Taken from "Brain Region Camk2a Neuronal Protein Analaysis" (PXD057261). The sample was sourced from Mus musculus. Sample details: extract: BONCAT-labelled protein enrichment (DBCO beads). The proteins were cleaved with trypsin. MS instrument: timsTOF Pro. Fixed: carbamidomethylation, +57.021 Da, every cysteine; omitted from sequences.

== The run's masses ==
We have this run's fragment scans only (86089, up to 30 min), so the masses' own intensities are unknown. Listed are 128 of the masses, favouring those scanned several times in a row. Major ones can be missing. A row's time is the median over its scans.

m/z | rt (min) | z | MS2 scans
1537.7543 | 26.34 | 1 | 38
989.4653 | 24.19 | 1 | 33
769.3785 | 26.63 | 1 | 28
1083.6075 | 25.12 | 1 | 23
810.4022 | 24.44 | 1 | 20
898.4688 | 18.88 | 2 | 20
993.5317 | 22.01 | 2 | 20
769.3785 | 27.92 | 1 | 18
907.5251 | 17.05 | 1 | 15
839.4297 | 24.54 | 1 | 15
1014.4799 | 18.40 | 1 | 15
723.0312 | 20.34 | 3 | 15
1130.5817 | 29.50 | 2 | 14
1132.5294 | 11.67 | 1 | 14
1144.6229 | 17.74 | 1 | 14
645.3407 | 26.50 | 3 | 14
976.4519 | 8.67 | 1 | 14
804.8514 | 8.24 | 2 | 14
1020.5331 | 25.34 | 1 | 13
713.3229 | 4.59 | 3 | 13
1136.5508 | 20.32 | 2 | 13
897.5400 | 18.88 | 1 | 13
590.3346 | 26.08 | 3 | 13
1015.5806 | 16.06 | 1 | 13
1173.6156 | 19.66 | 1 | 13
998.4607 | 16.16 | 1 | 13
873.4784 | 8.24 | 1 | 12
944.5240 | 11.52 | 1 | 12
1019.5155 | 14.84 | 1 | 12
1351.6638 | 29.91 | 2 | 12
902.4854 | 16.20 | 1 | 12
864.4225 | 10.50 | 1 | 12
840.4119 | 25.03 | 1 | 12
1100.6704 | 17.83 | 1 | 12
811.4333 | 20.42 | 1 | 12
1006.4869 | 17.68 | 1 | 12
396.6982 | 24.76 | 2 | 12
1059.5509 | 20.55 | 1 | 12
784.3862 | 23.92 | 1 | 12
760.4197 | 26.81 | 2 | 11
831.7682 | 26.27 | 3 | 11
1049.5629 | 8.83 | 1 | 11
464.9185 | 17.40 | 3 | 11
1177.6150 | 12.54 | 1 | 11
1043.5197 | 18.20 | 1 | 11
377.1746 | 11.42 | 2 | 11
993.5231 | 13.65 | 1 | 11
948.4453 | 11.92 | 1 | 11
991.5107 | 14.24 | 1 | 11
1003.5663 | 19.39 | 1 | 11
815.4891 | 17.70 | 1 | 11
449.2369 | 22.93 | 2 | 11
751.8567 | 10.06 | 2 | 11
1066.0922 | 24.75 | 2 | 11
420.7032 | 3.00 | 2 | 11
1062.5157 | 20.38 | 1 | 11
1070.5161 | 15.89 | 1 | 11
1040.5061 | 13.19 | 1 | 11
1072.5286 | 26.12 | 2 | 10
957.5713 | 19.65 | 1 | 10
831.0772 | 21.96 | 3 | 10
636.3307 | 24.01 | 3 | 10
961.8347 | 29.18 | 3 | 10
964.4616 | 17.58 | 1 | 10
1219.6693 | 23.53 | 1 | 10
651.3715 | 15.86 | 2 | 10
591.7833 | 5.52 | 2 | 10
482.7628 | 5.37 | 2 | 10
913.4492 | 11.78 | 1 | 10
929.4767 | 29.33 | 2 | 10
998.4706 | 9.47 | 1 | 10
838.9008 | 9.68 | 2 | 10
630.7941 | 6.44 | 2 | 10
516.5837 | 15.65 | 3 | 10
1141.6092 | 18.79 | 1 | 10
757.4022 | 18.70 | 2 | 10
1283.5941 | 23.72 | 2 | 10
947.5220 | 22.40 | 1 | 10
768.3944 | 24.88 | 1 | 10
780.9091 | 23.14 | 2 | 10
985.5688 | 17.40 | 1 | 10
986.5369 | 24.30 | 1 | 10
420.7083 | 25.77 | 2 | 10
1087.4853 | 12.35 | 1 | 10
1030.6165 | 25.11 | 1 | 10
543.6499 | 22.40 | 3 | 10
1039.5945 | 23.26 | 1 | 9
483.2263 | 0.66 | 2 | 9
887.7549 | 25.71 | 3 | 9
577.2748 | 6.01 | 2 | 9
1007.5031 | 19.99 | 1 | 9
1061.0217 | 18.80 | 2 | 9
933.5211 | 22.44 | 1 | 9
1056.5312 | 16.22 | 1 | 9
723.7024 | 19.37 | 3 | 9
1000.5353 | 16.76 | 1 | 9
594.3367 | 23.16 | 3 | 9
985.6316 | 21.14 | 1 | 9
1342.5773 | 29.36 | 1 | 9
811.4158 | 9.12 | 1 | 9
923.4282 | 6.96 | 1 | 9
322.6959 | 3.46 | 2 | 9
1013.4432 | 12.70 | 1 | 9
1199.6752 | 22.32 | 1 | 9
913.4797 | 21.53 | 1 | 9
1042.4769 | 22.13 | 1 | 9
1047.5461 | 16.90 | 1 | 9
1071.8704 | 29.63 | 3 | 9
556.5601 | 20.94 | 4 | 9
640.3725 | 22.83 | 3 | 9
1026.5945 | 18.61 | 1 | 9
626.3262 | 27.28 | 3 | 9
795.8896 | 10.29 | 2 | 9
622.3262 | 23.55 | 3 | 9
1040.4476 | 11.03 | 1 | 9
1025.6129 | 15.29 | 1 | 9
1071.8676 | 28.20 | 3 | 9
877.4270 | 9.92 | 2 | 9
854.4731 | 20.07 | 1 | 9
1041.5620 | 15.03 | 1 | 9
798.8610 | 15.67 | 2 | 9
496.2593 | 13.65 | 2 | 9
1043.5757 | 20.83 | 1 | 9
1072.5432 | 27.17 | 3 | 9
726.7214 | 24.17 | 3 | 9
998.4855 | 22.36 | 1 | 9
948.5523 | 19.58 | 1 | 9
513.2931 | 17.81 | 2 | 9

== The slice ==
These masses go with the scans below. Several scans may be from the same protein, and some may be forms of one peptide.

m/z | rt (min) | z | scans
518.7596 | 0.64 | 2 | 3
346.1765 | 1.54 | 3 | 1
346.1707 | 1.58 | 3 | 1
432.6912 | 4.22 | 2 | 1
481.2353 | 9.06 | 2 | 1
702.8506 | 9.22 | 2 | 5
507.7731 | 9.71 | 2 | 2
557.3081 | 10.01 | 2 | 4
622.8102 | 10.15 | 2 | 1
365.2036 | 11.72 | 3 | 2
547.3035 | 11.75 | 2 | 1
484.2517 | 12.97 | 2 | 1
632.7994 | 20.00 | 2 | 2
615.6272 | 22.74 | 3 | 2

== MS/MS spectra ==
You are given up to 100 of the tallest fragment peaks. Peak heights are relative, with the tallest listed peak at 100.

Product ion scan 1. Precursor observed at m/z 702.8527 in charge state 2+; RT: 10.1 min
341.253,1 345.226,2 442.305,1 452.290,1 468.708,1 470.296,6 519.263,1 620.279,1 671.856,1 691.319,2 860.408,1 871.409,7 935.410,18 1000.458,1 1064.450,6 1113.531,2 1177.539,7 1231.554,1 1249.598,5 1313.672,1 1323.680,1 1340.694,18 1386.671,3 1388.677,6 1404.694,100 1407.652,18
Assignments:
mz,ion
345.226,y3 +GLR
620.279,y5 +CD
691.319,y6 +A
935.410,y8 +PM(+15.99)
1064.450,y9 +E
1177.539,y10 +I
341.253,b3 +KVI
470.296,b4 +E
871.409,y8-CH4SO
1000.458,y9-CH4SO
1113.531,y10-CH4SO
452.290,b4-H2O
442.305,a4
1404.694,prec
Matches:
* KVIEPM(+15.99)ACDGLR | very high
Source protein: Plasma membrane calcium-transporting ATPase 2 (Atp2b2, Q9R0K7)

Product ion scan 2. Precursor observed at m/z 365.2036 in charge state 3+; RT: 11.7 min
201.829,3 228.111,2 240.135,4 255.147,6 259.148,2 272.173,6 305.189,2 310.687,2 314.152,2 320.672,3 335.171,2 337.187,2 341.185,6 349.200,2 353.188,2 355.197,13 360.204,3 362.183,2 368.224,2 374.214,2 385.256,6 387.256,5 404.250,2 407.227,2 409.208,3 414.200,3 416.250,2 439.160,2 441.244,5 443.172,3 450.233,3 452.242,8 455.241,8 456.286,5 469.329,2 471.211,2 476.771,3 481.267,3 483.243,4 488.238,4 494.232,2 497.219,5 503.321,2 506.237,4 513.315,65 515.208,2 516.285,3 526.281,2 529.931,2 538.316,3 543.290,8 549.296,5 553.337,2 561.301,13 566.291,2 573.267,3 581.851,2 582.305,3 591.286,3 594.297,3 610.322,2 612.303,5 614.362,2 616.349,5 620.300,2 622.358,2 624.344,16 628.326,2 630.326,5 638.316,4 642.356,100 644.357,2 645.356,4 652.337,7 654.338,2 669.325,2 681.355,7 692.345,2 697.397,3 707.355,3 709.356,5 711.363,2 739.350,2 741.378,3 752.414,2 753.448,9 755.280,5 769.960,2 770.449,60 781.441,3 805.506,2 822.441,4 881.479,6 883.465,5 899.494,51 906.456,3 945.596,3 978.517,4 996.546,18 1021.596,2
Assignments:
mz,ion
272.173,y2 +PR
385.256,y3 +L
456.286,y4 +A
513.315,y5 +G
642.356,y6 +E
770.449,y7 +K
899.494,y8 +E
996.546,y9 +P
452.242,b4
638.316,b6 +EG
709.356,b7 +A
822.441,b8 +L
255.147,y2-NH3
368.224,y3-NH3
624.344,y6-H2O
881.479,y8-H2O
441.244,y8-H2O^2
620.300,b6-H2O
610.322,a6
681.355,a7
337.187,internal-PEK-H2O
355.197,internal-PEK
612.303,internal-PEKEGA
Matches:
* PPEKEGALPR | very high
Source protein: Plasma membrane calcium-transporting ATPase 2 (Atp2b2, Q9R0K7)

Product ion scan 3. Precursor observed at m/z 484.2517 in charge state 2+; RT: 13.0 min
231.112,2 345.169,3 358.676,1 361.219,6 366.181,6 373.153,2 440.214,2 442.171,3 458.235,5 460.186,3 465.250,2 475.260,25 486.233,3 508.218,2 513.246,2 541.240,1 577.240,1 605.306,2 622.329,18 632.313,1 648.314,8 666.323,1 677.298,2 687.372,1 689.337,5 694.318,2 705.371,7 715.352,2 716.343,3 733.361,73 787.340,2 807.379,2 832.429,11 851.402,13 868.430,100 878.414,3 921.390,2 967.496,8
Assignments:
mz,ion
361.219,y3 +SVR
475.260,y4 +N
622.329,y5 +F
705.371,y6 +T(-18.01)
868.430,y7 +Y
694.318,b6
458.235,y4-NH3
605.306,y5-NH3
851.402,y7-NH3
677.298,b6-NH3
666.323,a6
967.496,prec
231.112,internal-T(-18.01)F
508.218,internal-YT(-18.01)FN
Matches:
* VYT(-18.01)FNSVR | high
Source protein: Plasma membrane calcium-transporting ATPase 2 (Atp2b2, Q9R0K7) (or a close relative)

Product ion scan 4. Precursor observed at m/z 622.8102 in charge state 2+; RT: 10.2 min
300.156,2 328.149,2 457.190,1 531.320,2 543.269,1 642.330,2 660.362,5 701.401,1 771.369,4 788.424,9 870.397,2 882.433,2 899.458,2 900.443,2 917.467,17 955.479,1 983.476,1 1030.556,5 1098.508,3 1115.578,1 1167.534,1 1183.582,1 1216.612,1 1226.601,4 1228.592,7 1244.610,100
Assignments:
mz,ion
531.320,y4
660.362,y5 +E
788.424,y6 +Q
917.467,y7 +E
1030.556,y8 +I
328.149,b3 +(+27.99)-GEI
457.190,b4 +E
870.397,b7 +QER
983.476,b8 +I
1098.508,b9 +D
899.458,y7-H2O
900.443,y7-NH3
300.156,a3
955.479,a8
1244.610,prec
Matches:
* (+27.99)-GEIEQERIDK | low
* (+27.99)-GEIEQERLDK | low
Leucine and isoleucine cannot be told apart here.
Source protein: Plasma membrane calcium-transporting ATPase 2 (Atp2b2, Q9R0K7) (or a close relative)

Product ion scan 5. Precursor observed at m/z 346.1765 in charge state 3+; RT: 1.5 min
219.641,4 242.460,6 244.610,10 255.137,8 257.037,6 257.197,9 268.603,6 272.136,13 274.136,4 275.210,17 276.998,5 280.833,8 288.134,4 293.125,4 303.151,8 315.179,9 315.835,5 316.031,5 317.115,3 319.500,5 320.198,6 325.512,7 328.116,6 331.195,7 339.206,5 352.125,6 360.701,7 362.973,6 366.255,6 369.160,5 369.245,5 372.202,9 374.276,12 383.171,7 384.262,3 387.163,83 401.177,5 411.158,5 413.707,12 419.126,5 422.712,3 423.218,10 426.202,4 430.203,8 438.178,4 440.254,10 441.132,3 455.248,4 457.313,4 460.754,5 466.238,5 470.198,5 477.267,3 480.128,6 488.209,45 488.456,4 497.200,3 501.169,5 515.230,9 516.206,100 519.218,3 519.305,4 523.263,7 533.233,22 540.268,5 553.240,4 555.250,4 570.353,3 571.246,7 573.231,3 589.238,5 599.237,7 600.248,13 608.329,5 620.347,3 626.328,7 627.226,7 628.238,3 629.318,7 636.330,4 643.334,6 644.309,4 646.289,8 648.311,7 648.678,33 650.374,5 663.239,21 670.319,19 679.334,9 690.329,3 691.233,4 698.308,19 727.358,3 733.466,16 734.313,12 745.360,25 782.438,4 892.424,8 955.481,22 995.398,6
Assignments:
mz,ion
275.210,y2 +KK
374.276,y3 +V
272.136,b2 +DR
387.163,b3 +D
516.206,b4 +E
663.239,b5 +M(+15.99)
257.197,y2-H2O
457.313,y4-CH4SO
698.308,b6-CH4SO
488.209,a4
383.171,internal-RDE-H2O
401.177,internal-RDE
Matches:
* DRDEM(+15.99)VKK | high
Source protein: Plasma membrane calcium-transporting ATPase 2 (Atp2b2, Q9R0K7)

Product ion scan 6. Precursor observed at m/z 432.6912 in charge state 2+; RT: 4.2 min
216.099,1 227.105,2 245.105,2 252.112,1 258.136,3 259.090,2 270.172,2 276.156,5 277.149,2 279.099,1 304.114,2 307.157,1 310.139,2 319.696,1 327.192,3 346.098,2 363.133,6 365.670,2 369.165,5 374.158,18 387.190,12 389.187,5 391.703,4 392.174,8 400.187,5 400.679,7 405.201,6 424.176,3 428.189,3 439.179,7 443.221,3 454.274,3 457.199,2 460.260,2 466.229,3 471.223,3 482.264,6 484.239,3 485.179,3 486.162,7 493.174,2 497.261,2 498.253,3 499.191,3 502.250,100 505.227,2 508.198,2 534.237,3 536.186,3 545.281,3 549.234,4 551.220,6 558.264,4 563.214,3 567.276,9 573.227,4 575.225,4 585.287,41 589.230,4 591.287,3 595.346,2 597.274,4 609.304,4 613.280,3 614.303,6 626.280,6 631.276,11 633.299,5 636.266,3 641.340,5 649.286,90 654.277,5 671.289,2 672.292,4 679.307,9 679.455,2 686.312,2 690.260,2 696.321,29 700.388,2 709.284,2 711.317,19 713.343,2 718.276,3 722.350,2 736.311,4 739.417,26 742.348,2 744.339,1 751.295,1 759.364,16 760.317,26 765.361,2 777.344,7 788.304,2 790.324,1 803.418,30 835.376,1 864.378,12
Assignments:
mz,ion
276.156,y2 +EK
405.201,y3 +E
502.250,y4 +P
649.286,y5 +M(+15.99)
777.344,y6 +Q
216.099,b2 +SQ
363.133,b3 +M(+15.99)
589.230,b5 +PE
718.276,b6 +E
387.190,y3-H2O
484.239,y4-H2O
585.287,y5-CH4SO
631.276,y5-H2O
713.343,y6-CH4SO
760.317,y6-NH3
654.277,b6-CH4SO
424.176,prec-NH3^2
864.378,prec
Matches:
* SQM(+15.99)PEEK | very high
Source protein: Plasma membrane calcium-transporting ATPase 2 (Atp2b2, Q9R0K7)

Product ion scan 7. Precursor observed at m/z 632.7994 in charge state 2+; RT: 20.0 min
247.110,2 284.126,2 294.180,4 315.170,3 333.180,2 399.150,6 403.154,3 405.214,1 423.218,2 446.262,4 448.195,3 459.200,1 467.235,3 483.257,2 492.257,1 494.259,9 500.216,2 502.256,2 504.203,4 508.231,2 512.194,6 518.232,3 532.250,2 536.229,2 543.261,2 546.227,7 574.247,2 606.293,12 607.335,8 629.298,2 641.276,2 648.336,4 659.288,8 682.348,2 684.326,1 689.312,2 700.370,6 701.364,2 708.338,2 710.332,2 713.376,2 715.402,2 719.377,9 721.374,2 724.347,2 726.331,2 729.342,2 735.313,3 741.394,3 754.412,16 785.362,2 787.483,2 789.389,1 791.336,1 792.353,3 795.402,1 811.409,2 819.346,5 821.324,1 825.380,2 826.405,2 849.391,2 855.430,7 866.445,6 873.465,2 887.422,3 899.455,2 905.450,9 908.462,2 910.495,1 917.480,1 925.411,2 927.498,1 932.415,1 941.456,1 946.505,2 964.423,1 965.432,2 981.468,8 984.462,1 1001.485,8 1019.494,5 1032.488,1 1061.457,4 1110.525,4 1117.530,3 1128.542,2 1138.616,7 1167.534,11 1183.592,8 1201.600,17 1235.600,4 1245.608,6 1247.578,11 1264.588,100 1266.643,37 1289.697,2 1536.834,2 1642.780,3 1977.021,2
Assignments:
mz,ion
333.180,y3 +EGK
446.262,y4 +L
606.293,y5 +C
719.377,y6 +L
866.445,y7 +F
981.468,y8 +D
1110.525,y9 +E
1167.534,y10 +G
284.126,b3 +PGE
399.150,b4 +D
546.227,b5 +F
819.346,b7 +LC
932.415,b8 +L
1061.457,b9 +E
315.170,y3-H2O
701.364,y6-H2O
791.336,a7
1264.588,prec
Matches:
* PGEDFLCLEGK | very high
Source protein: Plasma membrane calcium-transporting ATPase 2 (Atp2b2, Q9R0K7) (or a close relative)

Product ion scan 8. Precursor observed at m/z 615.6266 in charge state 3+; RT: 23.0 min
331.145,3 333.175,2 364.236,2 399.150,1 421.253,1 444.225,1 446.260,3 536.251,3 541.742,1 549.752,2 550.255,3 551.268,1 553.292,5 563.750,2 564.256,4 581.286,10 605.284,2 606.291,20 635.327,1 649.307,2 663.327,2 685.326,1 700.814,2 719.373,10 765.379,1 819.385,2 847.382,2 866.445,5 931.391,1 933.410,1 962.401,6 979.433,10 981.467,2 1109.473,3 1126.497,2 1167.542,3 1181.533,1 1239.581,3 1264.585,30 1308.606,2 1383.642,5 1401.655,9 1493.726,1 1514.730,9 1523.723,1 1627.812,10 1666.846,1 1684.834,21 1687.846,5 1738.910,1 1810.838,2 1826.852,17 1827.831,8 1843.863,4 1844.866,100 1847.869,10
Assignments:
mz,ion
333.175,y3 +EGK
446.260,y4 +L
606.291,y5 +C
719.373,y6 +L
866.445,y7 +F
981.467,y8 +D
1167.542,y10 +GE
1264.585,y11 +P
1401.655,y12 +H
1514.730,y13 +I
1627.812,y14 +I
1684.834,y15 +G
331.145,b3 +CGI
444.225,b4 +I
581.286,b5 +H
979.433,b9
1126.497,b10 +F
563.750,b10^2
1239.581,b11 +L
1383.642,y12-H2O
1666.846,y15-H2O
553.292,a5
1844.866,prec
364.236,internal-IIH
399.150,internal-PGED
421.253,internal-GIIH
Matches:
* CGIIHPGEDFLCLEGK | low
* CGILHPGEDFLCLEGK | low
Leucine and isoleucine cannot be told apart here.
Source protein: Plasma membrane calcium-transporting ATPase 2 (Atp2b2, Q9R0K7) (or a close relative)

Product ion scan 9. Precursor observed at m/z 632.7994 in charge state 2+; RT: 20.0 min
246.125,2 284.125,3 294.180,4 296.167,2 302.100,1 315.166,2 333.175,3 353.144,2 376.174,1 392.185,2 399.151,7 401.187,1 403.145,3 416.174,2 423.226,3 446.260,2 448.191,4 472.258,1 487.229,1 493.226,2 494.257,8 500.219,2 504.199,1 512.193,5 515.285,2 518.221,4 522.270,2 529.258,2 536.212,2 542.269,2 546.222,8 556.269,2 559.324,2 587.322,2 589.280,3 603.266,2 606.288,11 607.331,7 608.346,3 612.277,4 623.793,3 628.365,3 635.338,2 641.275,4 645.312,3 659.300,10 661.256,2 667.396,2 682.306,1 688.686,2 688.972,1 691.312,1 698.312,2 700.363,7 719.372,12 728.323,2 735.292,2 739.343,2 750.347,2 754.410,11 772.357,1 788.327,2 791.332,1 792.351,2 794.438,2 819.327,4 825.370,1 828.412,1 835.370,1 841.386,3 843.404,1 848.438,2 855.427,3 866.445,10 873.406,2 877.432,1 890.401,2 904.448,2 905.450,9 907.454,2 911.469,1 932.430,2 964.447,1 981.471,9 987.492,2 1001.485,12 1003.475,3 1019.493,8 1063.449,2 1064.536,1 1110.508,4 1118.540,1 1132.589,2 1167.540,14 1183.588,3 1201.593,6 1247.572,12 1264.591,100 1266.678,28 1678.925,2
Same precursor as scan 7 and at about the same time. The peaks in common include scan 7's y3, y4, y5, y6, y7, y8, y9 and y10.
Assignments:
mz,ion
333.175,y3 +EGK
446.260,y4 +L
606.288,y5 +C
719.372,y6 +L
866.445,y7 +F
981.471,y8 +D
1110.508,y9 +E
1167.540,y10 +G
284.125,b3 +PGE
399.151,b4 +D
546.222,b5 +F
659.300,b6 +L
819.327,b7 +C
932.430,b8 +L
315.166,y3-H2O
848.438,y7-H2O
964.447,y8-NH3
518.221,a5
623.793,prec-H2O^2
1264.591,prec
302.100,internal-GED
Matches:
* PGEDFLCLEGK | very high
Source protein: Plasma membrane calcium-transporting ATPase 2 (Atp2b2, Q9R0K7) (or a close relative)

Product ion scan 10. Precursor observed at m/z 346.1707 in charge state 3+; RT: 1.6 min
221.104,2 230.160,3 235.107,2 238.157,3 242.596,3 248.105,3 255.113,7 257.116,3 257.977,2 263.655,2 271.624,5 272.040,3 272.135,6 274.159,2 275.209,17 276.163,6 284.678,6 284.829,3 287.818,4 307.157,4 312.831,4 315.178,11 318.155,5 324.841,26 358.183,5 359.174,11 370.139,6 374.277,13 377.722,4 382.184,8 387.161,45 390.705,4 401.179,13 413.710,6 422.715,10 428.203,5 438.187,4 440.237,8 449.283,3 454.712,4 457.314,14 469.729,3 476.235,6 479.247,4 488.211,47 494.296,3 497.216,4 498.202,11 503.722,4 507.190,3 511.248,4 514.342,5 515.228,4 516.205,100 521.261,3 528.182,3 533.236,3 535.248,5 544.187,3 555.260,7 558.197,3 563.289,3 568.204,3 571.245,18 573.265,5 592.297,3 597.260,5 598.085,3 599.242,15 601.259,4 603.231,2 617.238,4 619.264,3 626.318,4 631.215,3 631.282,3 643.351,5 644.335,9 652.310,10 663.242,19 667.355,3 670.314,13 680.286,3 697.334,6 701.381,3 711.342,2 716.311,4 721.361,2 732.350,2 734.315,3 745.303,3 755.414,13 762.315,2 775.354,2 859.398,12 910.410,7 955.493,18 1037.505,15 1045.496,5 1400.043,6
The same precursor as scan 5 and at about the same time. The peaks in common include scan 5's b2, b3, b4, b5, y2 and y3.
Assignments:
mz,ion
275.209,y2 +KK
374.277,y3 +V
272.135,b2 +DR
387.161,b3 +D
516.205,b4 +E
663.242,b5 +M(+15.99)
762.315,b6 +V
457.314,y4-CH4SO
701.381,y6-CH4SO
255.113,b2-NH3
370.139,b3-NH3
498.202,b4-H2O
599.242,b5-CH4SO
359.174,a3
488.211,a4
734.315,a6
324.841,prec-CH4SO^3
401.179,internal-RDE
Matches:
* DRDEM(+15.99)VKK | high
Source protein: Plasma membrane calcium-transporting ATPase 2 (Atp2b2, Q9R0K7)

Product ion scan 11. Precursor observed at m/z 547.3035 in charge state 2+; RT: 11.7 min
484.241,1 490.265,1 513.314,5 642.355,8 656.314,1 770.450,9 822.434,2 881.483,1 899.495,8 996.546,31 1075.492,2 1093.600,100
The same neutral mass as scan 2, at another charge and at about the same time. Recurring here: scan 2's b8, y5, y6, y7, y8 and y9.
Assignments:
mz,ion
513.314,y5
642.355,y6 +E
770.450,y7 +K
899.495,y8 +E
996.546,y9 +P
822.434,b8
881.483,y8-H2O
490.265,y9-NH3^2
1093.600,prec
484.241,internal-PEKE
Matches:
* PPEKEGALPR | very high
Source protein: Plasma membrane calcium-transporting ATPase 2 (Atp2b2, Q9R0K7)

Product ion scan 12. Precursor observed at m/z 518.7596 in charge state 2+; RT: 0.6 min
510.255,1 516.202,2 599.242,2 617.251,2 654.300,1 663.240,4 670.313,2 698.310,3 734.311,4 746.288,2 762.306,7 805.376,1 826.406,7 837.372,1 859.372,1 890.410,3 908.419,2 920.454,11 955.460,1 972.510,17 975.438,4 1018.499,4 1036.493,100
Same neutral mass as scan 10, in a different charge state. The peaks in common include scan 10's b4, b5 and b6.
Assignments:
mz,ion
516.202,b4
663.240,b5 +M(+15.99)
762.306,b6 +V
890.410,b7 +K
599.242,b5-CH4SO
698.310,b6-CH4SO
826.406,b7-CH4SO
734.311,a6
510.255,prec-NH3^2
Matches:
* DRDEM(+15.99)VKK | high
Source protein: Plasma membrane calcium-transporting ATPase 2 (Atp2b2, Q9R0K7)

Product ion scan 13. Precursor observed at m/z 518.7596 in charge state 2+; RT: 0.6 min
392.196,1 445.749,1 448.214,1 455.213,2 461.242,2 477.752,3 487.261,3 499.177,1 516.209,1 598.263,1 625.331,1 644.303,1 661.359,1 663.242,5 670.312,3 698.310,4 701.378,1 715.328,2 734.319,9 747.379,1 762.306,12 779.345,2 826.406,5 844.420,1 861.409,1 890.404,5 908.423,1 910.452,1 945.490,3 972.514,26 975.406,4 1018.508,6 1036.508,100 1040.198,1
Same precursor as scan 12 and at about the same time. The peaks in common include that scan's b4, b5, b6 and b7.
Assignments:
mz,ion
461.242,y7^2
516.209,b4
663.242,b5 +M(+15.99)
762.306,b6 +V
890.404,b7 +K
701.378,y6-CH4SO
747.379,y6-H2O
499.177,b4-NH3
698.310,b6-CH4SO
826.406,b7-CH4SO
734.319,a6
1036.508,prec
Matches:
* DRDEM(+15.99)VKK | high
Source protein: Plasma membrane calcium-transporting ATPase 2 (Atp2b2, Q9R0K7)

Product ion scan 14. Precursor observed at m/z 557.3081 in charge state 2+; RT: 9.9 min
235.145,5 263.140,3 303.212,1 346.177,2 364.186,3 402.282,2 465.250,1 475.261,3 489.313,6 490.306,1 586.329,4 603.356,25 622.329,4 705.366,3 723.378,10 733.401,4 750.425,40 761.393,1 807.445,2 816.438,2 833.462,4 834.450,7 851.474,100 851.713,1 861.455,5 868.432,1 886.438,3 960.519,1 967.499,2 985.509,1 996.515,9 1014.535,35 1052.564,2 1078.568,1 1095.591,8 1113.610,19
Assignments:
mz,ion
303.212,y2 +RK
402.282,y3 +V
489.313,y4 +S
603.356,y5 +N
750.425,y6 +F
851.474,y7 +T
1014.535,y8 +Y
263.140,b2 +VY
364.186,b3 +T
967.499,b8
586.329,y5-NH3
733.401,y6-NH3
833.462,y7-H2O
834.450,y7-NH3
346.177,b3-H2O
235.145,a2
1113.610,prec
Matches:
* VYTFNSVRK | very high
Source protein: Plasma membrane calcium-transporting ATPase 2 (Atp2b2, Q9R0K7) (or a close relative)

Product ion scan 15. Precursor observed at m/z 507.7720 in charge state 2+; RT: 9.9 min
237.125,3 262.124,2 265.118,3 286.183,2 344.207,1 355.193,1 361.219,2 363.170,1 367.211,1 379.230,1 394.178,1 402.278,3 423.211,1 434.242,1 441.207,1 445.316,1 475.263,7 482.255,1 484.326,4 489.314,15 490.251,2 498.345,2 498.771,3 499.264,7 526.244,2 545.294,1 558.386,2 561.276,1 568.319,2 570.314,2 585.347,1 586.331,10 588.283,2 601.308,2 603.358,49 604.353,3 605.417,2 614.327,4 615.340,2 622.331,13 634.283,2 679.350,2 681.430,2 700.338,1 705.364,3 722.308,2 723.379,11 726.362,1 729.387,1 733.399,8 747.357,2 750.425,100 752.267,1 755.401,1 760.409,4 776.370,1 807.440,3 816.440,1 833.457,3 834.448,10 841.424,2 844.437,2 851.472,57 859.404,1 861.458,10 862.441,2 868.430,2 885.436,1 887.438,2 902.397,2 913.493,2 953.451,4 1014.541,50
Compared with scan 14, the neutral mass is about 99.07 Da lighter. Recurring here: that scan's y3, y4, y5, y6 and y7. Moved by the same mass: scan 14's b3 to 265.118 (b2 here), b8 to 868.430 (b7 here).
Assignments:
mz,ion
402.278,y3 +VRK
489.314,y4 +S
603.358,y5 +N
750.425,y6 +F
851.472,y7 +T
265.118,b2 +YT
868.430,b7
585.347,y5-H2O
586.331,y5-NH3
733.399,y6-NH3
833.457,y7-H2O
834.448,y7-NH3
394.178,b3-H2O
237.125,a2
498.771,prec-H2O^2
1014.541,prec
Matches:
* YTFNSVRK | very high
Source protein: Plasma membrane calcium-transporting ATPase 2 (Atp2b2, Q9R0K7) (or a close relative)

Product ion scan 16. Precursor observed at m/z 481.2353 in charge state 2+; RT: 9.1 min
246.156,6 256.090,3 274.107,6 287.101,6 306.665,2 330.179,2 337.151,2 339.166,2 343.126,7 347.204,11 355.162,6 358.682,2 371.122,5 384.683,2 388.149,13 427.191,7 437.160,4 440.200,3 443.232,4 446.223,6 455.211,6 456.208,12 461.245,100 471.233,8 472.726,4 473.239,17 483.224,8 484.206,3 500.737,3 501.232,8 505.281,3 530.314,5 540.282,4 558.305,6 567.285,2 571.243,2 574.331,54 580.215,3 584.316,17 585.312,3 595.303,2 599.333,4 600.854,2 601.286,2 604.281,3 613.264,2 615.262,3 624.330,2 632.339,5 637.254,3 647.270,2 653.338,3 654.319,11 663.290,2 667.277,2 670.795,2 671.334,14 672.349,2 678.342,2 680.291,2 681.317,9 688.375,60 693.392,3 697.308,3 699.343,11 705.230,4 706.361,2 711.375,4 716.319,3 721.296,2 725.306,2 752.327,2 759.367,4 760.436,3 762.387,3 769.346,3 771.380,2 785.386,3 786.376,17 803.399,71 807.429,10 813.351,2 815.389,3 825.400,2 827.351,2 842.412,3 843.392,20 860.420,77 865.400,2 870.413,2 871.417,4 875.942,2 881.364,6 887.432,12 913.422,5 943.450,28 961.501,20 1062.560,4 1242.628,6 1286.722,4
Assignments:
mz,ion
246.156,y2 +AR
347.204,y3 +T
461.245,y4 +N
574.331,y5 +I
688.375,y6 +N
803.399,y7 +D
860.420,y8 +G
274.107,b3 +TGD
388.149,b4 +N
501.232,b5 +I
615.262,b6 +N
716.319,b7 +T
330.179,y3-NH3
443.232,y4-H2O
785.386,y7-H2O
786.376,y7-NH3
842.412,y8-H2O
843.392,y8-NH3
256.090,b3-H2O
371.122,b4-NH3
483.224,b5-H2O
484.206,b5-NH3
769.346,b8-H2O
473.239,a5
472.726,prec-NH3^2
287.101,internal-GDN
Matches:
* TGDNINTAR | very high
Source protein: Plasma membrane calcium-transporting ATPase 2 (Atp2b2, Q9R0K7) (or a close relative)

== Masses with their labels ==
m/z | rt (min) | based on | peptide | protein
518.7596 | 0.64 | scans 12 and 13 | DRDEM(+15.99)VKK | Atp2b2
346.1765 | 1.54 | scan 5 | DRDEM(+15.99)VKK | Atp2b2
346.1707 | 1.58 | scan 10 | DRDEM(+15.99)VKK | Atp2b2
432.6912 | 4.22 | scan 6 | SQM(+15.99)PEEK | Atp2b2
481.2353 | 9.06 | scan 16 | TGDNINTAR | Atp2b2 (or a close relative)
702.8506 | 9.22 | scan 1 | KVIEPM(+15.99)ACDGLR | Atp2b2
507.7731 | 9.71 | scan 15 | YTFNSVRK | Atp2b2 (or a close relative)
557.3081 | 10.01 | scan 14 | VYTFNSVRK | Atp2b2 (or a close relative)
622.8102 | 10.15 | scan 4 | (+27.99)-GEIEQERIDK (I or L uncertain) | Atp2b2 (or a close relative)
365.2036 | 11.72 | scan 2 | PPEKEGALPR | Atp2b2
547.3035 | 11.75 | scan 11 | PPEKEGALPR | Atp2b2
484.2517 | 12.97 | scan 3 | VYT(-18.01)FNSVR | Atp2b2 (or a close relative)
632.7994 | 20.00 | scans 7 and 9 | PGEDFLCLEGK | Atp2b2 (or a close relative)
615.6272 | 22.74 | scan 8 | CGIIHPGEDFLCLEGK (I or L uncertain) | Atp2b2 (or a close relative)

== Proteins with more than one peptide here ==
- Scans 1, 2, 3, 4, 5, 6, 7, 8, 9, 10, 11, 12, 13, 14, 15 and 16: 11 peptides of Plasma membrane calcium-transporting ATPase 2 (Atp2b2, Q9R0K7). These scans cover residues 509-518, 544-550, 554-562, 607-625, 686-694, 700-715 and 726-735 of its 1198 residues. 7 of the peptides could also come from a close relative.